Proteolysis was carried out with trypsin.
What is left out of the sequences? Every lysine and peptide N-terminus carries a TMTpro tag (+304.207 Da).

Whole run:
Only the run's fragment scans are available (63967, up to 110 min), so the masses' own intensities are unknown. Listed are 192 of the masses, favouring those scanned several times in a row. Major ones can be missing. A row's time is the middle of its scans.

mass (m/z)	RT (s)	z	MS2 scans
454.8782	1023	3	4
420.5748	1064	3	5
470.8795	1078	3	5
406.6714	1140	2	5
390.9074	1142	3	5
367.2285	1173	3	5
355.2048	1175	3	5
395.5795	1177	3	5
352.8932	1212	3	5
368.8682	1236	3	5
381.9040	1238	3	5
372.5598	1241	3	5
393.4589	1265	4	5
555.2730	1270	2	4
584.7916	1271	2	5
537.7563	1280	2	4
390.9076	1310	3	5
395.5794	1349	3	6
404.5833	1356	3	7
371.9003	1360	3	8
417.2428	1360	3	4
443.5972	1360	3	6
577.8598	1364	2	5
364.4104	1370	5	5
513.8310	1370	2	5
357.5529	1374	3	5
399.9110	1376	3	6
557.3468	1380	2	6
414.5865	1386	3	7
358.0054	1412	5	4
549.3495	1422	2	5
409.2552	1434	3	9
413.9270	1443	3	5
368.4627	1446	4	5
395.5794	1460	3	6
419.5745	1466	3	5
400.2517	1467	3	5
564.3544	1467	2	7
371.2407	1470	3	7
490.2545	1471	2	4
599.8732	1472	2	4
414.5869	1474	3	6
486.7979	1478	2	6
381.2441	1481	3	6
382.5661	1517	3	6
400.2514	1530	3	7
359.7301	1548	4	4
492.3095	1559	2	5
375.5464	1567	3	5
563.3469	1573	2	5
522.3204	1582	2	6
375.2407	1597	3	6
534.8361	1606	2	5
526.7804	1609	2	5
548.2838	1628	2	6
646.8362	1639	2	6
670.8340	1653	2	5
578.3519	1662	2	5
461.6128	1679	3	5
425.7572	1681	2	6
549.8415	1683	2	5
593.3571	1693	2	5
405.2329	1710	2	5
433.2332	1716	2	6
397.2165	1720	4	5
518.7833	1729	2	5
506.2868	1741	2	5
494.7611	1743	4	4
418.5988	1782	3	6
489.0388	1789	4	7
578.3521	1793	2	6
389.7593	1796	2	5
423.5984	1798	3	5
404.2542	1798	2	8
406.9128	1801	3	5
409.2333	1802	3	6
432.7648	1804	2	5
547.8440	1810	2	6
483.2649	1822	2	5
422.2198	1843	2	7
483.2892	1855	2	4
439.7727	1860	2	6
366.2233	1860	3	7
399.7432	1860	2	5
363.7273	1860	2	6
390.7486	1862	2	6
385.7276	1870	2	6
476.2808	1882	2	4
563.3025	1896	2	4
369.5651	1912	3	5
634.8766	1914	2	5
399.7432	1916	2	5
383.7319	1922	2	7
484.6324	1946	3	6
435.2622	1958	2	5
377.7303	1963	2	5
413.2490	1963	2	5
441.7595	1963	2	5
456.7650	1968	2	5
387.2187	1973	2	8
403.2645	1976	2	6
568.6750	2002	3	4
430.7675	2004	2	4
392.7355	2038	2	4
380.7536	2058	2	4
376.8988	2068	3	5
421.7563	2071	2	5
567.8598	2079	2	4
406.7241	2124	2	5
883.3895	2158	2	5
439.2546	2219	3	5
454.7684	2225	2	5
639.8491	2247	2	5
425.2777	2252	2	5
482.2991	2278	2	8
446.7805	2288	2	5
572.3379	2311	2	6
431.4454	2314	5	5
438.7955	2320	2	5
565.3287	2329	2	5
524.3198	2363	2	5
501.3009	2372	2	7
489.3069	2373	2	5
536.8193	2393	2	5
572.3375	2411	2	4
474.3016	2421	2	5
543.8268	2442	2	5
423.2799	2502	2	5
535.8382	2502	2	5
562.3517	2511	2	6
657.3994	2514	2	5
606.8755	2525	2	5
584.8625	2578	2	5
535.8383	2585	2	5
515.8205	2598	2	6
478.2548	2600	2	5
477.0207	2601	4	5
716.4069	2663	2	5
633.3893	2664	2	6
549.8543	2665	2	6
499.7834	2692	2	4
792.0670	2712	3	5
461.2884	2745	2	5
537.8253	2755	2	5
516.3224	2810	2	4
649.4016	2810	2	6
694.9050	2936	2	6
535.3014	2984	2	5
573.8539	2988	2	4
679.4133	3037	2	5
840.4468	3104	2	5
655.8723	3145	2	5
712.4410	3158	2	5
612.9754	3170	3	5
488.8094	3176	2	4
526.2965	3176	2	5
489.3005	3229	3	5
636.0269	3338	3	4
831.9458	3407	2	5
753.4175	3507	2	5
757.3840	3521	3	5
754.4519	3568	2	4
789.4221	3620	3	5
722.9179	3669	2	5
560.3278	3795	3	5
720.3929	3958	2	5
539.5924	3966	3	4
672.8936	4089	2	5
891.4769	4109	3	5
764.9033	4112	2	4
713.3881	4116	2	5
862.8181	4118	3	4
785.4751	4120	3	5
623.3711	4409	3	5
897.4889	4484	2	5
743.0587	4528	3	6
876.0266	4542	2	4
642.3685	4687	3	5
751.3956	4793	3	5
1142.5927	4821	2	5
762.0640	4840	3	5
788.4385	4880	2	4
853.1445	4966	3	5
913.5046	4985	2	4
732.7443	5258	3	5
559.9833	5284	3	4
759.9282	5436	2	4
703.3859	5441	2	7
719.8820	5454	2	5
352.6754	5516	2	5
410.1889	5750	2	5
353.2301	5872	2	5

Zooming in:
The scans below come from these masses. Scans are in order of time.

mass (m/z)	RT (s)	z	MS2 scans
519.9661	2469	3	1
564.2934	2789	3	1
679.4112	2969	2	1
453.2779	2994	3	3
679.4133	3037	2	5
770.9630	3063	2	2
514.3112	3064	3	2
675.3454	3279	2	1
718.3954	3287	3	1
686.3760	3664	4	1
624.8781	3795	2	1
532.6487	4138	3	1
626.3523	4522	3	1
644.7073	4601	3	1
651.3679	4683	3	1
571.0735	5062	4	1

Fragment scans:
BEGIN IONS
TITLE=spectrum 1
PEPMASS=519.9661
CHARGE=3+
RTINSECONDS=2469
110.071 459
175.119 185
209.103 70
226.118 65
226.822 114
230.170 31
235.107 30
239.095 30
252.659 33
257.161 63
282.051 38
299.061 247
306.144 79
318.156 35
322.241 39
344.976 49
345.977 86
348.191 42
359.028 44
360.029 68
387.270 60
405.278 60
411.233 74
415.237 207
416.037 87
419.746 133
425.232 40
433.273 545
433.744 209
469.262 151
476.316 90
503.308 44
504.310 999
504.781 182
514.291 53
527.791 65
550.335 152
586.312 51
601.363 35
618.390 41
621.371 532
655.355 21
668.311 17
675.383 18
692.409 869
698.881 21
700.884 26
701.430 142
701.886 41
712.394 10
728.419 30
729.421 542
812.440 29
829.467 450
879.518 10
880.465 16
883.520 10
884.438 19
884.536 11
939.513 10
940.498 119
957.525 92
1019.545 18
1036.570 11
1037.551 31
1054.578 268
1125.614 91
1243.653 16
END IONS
Interpretation: QAPQHAAYLVR [0.99]
Peak assignments: {"imm. H": 110.071, "y1": 175.119, "int HA": 209.103, "int PQ": 226.118, "int AY": 235.107, "y2-NH3": 257.161, "int AAY": 306.144, "int AYL": 348.191, "y3": 387.270, "a1": 405.278, "y7^2": 415.237, "b5-NH3^2": 425.232, "b1": 433.273, "b5^2": 433.744, "b6^2": 469.262, "a2": 476.316, "b2": 504.310, "b7^2": 504.781, "precursor-NH3^3": 514.291, "y9^2": 527.791, "y4": 550.335, "b8^2": 586.312, "b3": 601.363, "y5": 621.371, "int PQHAAY": 668.311, "y6-NH3": 675.383, "y6": 692.409, "a4": 701.430, "b4-NH3": 712.394, "b4": 729.421, "y7-NH3": 812.440, "y7": 829.467, "y8-NH3": 940.498, "y8": 957.525, "y9-NH3": 1037.551, "y9": 1054.578, "y10": 1125.614}

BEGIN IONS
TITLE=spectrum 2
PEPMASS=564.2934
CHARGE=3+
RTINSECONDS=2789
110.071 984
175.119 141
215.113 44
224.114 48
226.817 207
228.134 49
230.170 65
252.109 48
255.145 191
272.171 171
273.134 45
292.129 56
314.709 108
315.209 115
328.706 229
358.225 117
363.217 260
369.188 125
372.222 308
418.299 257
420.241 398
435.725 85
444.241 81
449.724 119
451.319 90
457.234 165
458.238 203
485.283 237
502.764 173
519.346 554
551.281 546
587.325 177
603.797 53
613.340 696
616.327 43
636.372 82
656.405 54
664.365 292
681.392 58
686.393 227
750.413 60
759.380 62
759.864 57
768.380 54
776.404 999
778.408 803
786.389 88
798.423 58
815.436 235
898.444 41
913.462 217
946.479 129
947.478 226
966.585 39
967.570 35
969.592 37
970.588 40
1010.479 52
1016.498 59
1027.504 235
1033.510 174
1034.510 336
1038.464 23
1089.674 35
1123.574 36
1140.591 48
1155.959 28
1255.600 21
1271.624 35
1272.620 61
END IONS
Interpretation: DMINHYQVNPR [0.99]
Peak assignments: {"imm. H": 110.071, "y1": 175.119, "int NH-CO": 224.114, "int IN": 228.134, "int NH": 252.109, "y2-NH3": 255.145, "y2": 272.171, "int YQ": 292.129, "y3-NH3": 369.188, "b1": 420.241, "b5-NH3^2": 449.724, "y7^2": 457.234, "b5^2": 458.238, "y4": 485.283, "b2": 551.281, "b7^2": 603.797, "y5": 613.340, "a3": 636.372, "b3": 664.365, "a4": 750.413, "y6-NH3": 759.380, "y6": 776.404, "b4": 778.408, "b5-NH3": 898.444, "y7": 913.462, "y8-NH3": 1010.479, "y8": 1027.504, "y9": 1140.591, "y10": 1271.624}
Likely also present: LTHSMEVQQVGR, 3+, precursor 563.64. Ions: b2 519.346, y5 587.325, b3 656.405, y6 686.393, y7 815.436, y8 946.479, y9 1033.510

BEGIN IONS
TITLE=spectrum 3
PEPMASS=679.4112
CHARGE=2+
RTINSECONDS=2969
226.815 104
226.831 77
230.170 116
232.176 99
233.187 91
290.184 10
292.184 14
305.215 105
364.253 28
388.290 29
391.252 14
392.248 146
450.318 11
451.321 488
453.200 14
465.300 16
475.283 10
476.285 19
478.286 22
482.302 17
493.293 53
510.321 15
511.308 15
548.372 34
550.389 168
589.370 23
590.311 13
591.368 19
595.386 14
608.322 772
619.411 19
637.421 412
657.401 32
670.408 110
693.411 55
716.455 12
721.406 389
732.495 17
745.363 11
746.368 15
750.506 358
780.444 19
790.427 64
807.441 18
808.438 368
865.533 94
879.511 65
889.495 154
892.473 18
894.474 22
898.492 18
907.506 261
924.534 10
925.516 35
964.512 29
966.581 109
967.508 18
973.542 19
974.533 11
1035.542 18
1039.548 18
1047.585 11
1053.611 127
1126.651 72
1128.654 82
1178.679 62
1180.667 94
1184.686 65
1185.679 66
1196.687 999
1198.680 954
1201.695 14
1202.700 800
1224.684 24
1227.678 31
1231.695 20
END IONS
Interpretation: STDISVK [0.99]
Peak assignments: {"intact tag": 305.215, "a1": 364.253, "b1": 392.248, "y1": 451.321, "a2": 465.300, "b2-H2O": 475.283, "b2": 493.293, "y2": 550.389, "b3-H2O": 590.311, "b3": 608.322, "y3-H2O": 619.411, "y3": 637.421, "precursor-H2O^2": 670.408, "a4": 693.411, "b4": 721.406, "y4-H2O": 732.495, "y4": 750.506, "a5": 780.444, "b5-H2O": 790.427, "b5": 808.438, "y5": 865.533, "a6": 879.511, "b6-H2O": 889.495, "b6": 907.506, "y6": 966.581}

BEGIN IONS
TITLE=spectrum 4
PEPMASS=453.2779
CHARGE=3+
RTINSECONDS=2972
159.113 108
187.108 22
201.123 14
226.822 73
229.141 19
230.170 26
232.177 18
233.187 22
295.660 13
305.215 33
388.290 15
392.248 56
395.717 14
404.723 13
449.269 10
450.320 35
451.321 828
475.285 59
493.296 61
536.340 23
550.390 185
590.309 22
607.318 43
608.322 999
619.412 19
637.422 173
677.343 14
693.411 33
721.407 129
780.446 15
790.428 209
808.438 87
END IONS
The same neutral mass as scan 3, at another charge and at about the same time. Recurring here: scan 3's b1, b2, b3, b4, b5, y1, y2 and y3.
Interpretation: STDISVK [0.99]
Peak assignments: {"int SV-CO": 159.113, "int SV": 187.108, "int IS": 201.123, "intact tag": 305.215, "b1": 392.248, "y1": 451.321, "b2-H2O": 475.285, "b2": 493.296, "y2": 550.390, "b3-H2O": 590.309, "b3": 608.322, "y3-H2O": 619.412, "y3": 637.422, "a4": 693.411, "b4": 721.407, "a5": 780.446, "b5-H2O": 790.428, "b5": 808.438}

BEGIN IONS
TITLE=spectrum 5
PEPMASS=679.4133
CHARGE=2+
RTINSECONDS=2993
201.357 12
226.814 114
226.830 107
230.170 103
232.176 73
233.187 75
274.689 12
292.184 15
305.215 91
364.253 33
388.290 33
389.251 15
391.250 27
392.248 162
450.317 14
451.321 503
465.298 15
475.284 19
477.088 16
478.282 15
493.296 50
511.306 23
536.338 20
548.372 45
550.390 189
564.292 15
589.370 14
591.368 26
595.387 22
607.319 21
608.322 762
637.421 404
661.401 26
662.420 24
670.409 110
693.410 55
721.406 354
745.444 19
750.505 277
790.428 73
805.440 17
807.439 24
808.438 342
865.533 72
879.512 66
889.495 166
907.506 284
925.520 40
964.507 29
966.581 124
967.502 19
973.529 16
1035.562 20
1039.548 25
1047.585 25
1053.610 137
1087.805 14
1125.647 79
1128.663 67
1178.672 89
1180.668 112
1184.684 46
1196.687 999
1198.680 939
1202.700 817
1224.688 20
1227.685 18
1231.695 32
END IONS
Same neutral mass as scan 4, in a different charge state and at about the same time. Recurring here: scan 4's b1, b2, b3, b4, b5, y1, y2 and y3.
Interpretation: STDISVK [0.99]
Peak assignments: {"intact tag": 305.215, "a1": 364.253, "b1": 392.248, "y1": 451.321, "a2": 465.298, "b2-H2O": 475.284, "b2": 493.296, "y2": 550.390, "b3": 608.322, "y3": 637.421, "precursor-H2O^2": 670.409, "a4": 693.410, "b4": 721.406, "y4": 750.505, "b5-H2O": 790.428, "b5": 808.438, "y5": 865.533, "a6": 879.512, "b6-H2O": 889.495, "b6": 907.506, "y6": 966.581}

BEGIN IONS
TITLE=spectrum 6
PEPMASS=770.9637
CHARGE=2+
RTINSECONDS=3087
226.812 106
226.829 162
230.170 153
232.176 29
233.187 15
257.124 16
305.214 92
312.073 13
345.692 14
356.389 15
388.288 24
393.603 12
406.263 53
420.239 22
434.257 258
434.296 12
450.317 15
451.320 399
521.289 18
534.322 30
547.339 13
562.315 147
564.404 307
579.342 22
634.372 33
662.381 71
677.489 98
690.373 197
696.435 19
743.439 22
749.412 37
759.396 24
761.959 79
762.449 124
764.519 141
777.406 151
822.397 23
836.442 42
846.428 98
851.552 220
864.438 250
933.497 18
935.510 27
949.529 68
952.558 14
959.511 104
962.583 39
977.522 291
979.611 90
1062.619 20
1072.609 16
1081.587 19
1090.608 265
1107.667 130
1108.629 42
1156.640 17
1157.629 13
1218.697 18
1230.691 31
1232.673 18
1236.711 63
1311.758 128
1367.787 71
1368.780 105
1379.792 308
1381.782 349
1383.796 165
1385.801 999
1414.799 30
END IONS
Interpretation: EQQSSILK [0.99]
Peak assignments: {"int QQ": 257.124, "intact tag": 305.214, "a1": 406.263, "b1": 434.257, "y1-NH3": 434.296, "y1": 451.320, "a2": 534.322, "b2": 562.315, "y2": 564.404, "a3": 662.381, "y3": 677.489, "b3": 690.373, "a4": 749.412, "b4-H2O": 759.396, "precursor-H2O^2": 761.959, "precursor-NH3^2": 762.449, "y4": 764.519, "b4": 777.406, "a5": 836.442, "b5-H2O": 846.428, "y5": 851.552, "b5": 864.438, "a6": 949.529, "b6-H2O": 959.511, "y6-NH3": 962.583, "b6": 977.522, "y6": 979.611, "b7": 1090.608, "y7": 1107.667}

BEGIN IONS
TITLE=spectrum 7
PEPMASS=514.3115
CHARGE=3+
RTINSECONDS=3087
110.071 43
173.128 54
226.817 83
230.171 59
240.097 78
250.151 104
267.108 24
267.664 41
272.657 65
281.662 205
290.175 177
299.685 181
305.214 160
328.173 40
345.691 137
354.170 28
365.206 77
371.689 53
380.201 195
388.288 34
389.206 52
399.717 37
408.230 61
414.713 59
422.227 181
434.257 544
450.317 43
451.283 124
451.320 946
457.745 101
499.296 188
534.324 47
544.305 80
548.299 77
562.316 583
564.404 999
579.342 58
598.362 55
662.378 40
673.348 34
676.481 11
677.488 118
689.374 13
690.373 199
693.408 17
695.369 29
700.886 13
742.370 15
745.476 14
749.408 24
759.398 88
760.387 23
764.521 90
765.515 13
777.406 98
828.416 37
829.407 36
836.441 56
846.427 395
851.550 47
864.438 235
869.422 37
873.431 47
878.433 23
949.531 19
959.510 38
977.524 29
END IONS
The same neutral mass as scan 6, at another charge and at about the same time. The peaks in common include that scan's b4, b5, b6, y1, y2, y3, y4 and y5.
Interpretation: EQQSSILK [0.99]
Peak assignments: {"intact tag": 305.214, "b1": 434.257, "y1": 451.320, "a2": 534.324, "b2-H2O": 544.305, "b2": 562.316, "y2": 564.404, "a3": 662.378, "b3-NH3": 673.348, "y3": 677.488, "b3": 690.373, "a4": 749.408, "b4-H2O": 759.398, "b4-NH3": 760.387, "y4": 764.521, "b4": 777.406, "a5": 836.441, "b5-H2O": 846.427, "y5": 851.550, "b5": 864.438, "a6": 949.531, "b6-H2O": 959.510, "b6": 977.524}

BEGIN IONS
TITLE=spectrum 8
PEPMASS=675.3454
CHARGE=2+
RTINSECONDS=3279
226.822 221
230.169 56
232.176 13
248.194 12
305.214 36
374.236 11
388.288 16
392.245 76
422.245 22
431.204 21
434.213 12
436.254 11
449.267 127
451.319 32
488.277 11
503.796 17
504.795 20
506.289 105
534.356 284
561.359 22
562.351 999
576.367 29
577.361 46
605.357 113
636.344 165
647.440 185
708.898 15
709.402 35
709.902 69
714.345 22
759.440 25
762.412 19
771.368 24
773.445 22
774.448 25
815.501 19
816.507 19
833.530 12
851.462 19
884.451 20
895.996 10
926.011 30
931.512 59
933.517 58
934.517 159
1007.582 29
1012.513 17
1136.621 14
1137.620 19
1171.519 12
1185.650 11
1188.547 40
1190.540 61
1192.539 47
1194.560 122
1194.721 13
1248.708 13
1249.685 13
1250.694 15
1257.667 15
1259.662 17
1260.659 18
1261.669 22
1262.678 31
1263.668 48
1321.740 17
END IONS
Interpretation: MYDGIQYR [0.90]
Peak assignments: {"intact tag": 305.214, "b1": 436.254, "y5": 636.344, "b3": 714.345, "b4": 771.368, "b5": 884.451, "b6": 1012.513}

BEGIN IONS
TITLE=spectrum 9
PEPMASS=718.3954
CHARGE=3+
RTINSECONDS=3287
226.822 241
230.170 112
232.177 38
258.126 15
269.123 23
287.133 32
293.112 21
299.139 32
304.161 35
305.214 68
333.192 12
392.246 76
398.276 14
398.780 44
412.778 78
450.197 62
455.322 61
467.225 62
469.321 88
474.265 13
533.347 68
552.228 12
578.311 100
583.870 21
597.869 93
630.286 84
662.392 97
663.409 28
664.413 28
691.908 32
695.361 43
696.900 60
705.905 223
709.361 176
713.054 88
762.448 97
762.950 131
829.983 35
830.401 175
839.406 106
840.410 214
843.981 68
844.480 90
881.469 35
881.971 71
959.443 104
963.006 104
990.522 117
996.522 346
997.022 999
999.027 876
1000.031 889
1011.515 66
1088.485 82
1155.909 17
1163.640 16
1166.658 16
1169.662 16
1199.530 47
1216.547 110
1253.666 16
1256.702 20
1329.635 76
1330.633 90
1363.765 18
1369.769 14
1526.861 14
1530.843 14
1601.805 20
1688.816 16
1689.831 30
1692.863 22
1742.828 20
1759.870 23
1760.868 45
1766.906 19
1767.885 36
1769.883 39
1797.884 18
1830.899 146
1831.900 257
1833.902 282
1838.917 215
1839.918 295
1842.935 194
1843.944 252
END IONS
Interpretation: SKIQEESLYYER [0.99]
Peak assignments: {"y2-NH3": 287.133, "y2": 304.161, "intact tag": 305.214, "b1": 392.246, "b2^2": 412.778, "y3-NH3": 450.197, "y3": 467.225, "b3^2": 469.321, "b4^2": 533.347, "b5^2": 597.869, "y4": 630.286, "b6^2": 662.392, "b7-H2O^2": 696.900, "b7^2": 705.905, "b8^2": 762.448, "b8^2 13C": 762.950, "y6": 830.401, "b9^2": 843.981, "b9^2 13C": 844.480, "y11^2": 881.469, "y11^2 13C": 881.971, "y7": 959.443, "y8": 1088.485, "y9-NH3": 1199.530, "y9": 1216.547, "y10": 1329.635, "y10 13C": 1330.633}

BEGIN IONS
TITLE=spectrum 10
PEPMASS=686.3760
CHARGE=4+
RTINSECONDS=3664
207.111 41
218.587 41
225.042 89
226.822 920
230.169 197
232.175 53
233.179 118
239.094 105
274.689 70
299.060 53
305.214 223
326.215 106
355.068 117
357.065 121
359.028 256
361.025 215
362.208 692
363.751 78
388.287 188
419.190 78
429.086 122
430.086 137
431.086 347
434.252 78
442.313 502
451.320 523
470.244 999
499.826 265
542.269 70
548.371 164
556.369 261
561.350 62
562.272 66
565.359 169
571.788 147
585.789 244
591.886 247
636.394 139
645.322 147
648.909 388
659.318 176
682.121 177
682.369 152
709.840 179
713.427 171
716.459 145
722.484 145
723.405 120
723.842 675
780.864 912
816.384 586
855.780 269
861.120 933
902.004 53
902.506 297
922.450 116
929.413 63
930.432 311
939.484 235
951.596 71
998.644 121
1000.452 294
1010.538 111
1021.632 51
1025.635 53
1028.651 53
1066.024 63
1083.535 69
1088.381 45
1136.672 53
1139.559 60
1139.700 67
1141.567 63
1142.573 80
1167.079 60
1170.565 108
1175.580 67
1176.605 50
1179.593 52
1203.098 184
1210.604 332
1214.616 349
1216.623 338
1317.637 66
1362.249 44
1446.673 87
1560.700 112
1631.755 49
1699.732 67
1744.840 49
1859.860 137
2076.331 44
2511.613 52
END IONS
Interpretation: RFDTDSGSFENAIDKK [0.99]
Peak assignments: {"intact tag": 305.214, "b3^2": 362.208, "y2^2": 442.313, "y1": 451.320, "b5^2": 470.244, "y3^2": 499.826, "b7^2": 542.269, "y4^2": 556.369, "b8^2": 585.789, "y5^2": 591.886, "y6^2": 648.909, "b9^2": 659.318, "precursor-NH3^4": 682.121, "precursor-NH3^4 13C": 682.369, "y7^2": 713.427, "b3": 723.405, "b10^2": 723.842, "b11^2": 780.864, "b12^2": 816.384, "y11^2": 902.506, "b5-NH3": 922.450, "b14^2": 930.432, "b5": 939.484, "y3": 998.644, "y13^2": 1010.538, "b7": 1083.535, "a8": 1142.573, "b8": 1170.565, "b9": 1317.637, "b10": 1446.673, "b11": 1560.700, "b12": 1631.755, "b13": 1744.840, "b14": 1859.860}

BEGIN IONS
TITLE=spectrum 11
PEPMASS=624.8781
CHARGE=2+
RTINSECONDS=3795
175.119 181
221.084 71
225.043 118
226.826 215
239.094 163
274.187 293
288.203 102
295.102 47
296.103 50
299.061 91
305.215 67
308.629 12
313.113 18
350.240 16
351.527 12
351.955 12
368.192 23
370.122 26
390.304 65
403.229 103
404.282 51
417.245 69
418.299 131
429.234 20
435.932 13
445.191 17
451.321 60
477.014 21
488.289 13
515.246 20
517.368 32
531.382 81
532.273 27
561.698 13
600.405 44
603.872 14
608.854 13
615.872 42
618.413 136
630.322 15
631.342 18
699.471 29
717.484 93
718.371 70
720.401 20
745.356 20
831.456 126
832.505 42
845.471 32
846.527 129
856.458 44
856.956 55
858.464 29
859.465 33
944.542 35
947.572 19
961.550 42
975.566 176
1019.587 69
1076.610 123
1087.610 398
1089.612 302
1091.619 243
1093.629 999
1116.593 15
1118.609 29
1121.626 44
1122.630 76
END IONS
Interpretation: VITVDEIR [0.99]
Peak assignments: {"y1": 175.119, "y2": 288.203, "intact tag": 305.215, "b1": 404.282, "y3": 417.245, "y4-NH3": 515.246, "b2": 517.368, "y4": 532.273, "b3-H2O": 600.405, "precursor-H2O^2": 615.872, "b3": 618.413, "y5": 631.342, "b4-H2O": 699.471, "b4": 717.484, "b5": 832.505, "y7": 845.471, "b6": 961.550}

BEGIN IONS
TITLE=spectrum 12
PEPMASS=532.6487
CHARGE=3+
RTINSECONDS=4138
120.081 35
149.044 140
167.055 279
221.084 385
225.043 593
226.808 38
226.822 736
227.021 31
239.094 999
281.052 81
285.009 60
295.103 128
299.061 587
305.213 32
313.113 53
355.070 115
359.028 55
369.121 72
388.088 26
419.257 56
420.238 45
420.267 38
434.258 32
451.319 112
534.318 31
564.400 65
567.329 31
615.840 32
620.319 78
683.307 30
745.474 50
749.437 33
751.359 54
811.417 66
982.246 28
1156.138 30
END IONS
Interpretation: EADMAPILK [0.90]
Peak assignments: {"intact tag": 305.213, "b1": 434.258, "y1": 451.319, "y2": 564.400, "b3": 620.319, "b4": 751.359}

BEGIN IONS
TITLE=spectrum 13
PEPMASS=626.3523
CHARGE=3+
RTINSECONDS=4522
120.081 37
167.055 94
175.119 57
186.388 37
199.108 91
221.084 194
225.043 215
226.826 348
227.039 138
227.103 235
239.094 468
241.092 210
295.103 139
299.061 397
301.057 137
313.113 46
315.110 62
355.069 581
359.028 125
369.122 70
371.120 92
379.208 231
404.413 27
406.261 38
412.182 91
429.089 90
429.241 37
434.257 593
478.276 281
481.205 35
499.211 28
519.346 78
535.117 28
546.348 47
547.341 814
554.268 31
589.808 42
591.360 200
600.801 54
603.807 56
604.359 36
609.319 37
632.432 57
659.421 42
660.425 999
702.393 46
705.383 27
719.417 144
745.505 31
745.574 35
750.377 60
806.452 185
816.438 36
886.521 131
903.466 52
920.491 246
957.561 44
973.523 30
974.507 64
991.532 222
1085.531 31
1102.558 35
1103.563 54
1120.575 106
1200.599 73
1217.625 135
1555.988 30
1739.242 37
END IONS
Interpretation: Q[+0.9840]ILPEANSQIVGFR [0.99]
Peak assignments: {"imm. F": 120.081, "y1": 175.119, "int PE-CO": 199.108, "int PE": 227.103, "y3": 379.208, "a1": 406.261, "int PEAN": 412.182, "b1": 434.257, "y4": 478.276, "int PEANS": 499.211, "a2": 519.346, "b2": 547.341, "y5": 591.360, "y11-NH3^2": 600.801, "y11^2": 609.319, "a3": 632.432, "b3": 660.425, "y6-NH3": 702.393, "y6": 719.417, "y7": 806.452, "b5": 886.521, "y8-NH3": 903.466, "y8": 920.491, "b6": 957.561, "y9-H2O": 973.523, "y9-NH3": 974.507, "y9": 991.532, "y10-H2O": 1102.558, "y10": 1120.575, "y11-NH3": 1200.599, "y11": 1217.625}

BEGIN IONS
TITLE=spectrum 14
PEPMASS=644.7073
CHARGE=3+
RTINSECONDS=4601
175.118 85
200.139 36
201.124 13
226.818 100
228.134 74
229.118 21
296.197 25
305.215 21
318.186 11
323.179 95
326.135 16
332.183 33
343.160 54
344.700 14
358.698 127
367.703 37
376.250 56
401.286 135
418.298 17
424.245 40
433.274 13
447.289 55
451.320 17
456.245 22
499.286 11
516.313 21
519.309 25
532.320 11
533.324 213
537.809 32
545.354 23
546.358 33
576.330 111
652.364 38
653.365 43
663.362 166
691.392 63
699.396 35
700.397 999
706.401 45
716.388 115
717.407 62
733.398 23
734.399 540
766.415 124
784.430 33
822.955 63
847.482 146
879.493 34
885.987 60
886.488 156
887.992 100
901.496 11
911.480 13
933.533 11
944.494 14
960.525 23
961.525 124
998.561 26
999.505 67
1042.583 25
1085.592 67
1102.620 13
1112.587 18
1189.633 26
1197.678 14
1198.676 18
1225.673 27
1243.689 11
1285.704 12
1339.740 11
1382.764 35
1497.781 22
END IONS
Interpretation: IDPSISTIREDLIR [0.99]
Peak assignments: {"y1": 175.118, "int SI": 201.124, "int DL": 229.118, "intact tag": 305.215, "y5^2": 323.179, "y3": 401.286, "b1": 418.298, "y4-NH3": 499.286, "y4": 516.313, "b2": 533.324, "y12-H2O^2": 691.392, "b4-H2O": 699.396, "y12^2": 700.397, "b4": 717.407, "b11^2": 766.415, "y6-NH3": 784.430, "b12^2": 822.955, "b13^2": 879.493, "y8-NH3": 998.561, "y9-NH3": 1085.592, "y9": 1102.620, "y10-NH3": 1198.676, "y11-NH3": 1285.704, "y12-NH3": 1382.764, "y13-NH3": 1497.781}

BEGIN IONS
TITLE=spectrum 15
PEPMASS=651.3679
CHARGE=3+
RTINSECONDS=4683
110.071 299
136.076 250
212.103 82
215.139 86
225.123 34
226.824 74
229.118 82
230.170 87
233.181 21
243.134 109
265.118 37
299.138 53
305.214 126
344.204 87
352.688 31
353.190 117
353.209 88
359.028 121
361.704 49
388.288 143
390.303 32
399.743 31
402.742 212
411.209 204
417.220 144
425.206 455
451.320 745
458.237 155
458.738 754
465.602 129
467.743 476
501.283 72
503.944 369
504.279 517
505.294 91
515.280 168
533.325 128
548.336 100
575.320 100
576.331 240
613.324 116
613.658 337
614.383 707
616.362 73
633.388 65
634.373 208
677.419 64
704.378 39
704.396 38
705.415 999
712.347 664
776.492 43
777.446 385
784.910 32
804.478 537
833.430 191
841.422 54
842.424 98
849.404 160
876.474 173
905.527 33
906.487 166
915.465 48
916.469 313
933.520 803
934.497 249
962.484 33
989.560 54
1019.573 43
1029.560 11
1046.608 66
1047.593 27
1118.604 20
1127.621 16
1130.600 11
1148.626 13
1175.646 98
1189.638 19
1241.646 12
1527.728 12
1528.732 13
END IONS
Interpretation: IDTAVELEYYK [0.99]
Peak assignments: {"imm. Y": 136.076, "intact tag": 305.214, "a1": 390.303, "y1": 451.320, "y5-H2O^2": 501.283, "b2": 533.325, "y2": 614.383, "b3-H2O": 616.362, "b3": 634.373, "a4": 677.419, "b4": 705.415, "y3": 777.446, "b5": 804.478, "a6": 905.527, "y4": 906.487, "b6": 933.520, "y5": 1019.573, "b7": 1046.608, "y6-H2O": 1130.600, "b8": 1175.646}

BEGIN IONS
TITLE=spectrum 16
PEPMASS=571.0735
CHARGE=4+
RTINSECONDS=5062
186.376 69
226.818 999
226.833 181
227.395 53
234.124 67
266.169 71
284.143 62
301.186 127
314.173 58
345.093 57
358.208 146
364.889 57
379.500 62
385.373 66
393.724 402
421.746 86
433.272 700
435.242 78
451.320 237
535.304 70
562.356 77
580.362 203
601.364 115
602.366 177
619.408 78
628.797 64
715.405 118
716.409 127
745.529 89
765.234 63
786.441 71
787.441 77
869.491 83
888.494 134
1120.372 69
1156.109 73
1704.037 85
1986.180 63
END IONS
Interpretation: QPANATVTAIEMAVEK [0.90]
Peak assignments: {"int AIE": 314.173, "b1": 433.272, "y1": 451.320, "y2-H2O": 562.356, "y2": 580.362, "b3": 601.364, "b4": 715.405, "b5": 786.441}

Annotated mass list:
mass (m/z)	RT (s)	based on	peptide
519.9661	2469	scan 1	QAPQHAAYLVR
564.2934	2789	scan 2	DMINHYQVNPR
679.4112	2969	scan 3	STDISVK
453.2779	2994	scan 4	STDISVK
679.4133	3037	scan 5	STDISVK
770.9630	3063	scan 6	EQQSSILK
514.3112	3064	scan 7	EQQSSILK
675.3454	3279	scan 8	MYDGIQYR
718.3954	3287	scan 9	SKIQEESLYYER
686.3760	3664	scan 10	RFDTDSGSFENAIDKK
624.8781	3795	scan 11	VITVDEIR
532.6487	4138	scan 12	EADMAPILK
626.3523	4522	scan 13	Q[+0.9840]ILPEANSQIVGFR
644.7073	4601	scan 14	IDPSISTIREDLIR
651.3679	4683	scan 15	IDTAVELEYYK
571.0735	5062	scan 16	QPANATVTAIEMAVEK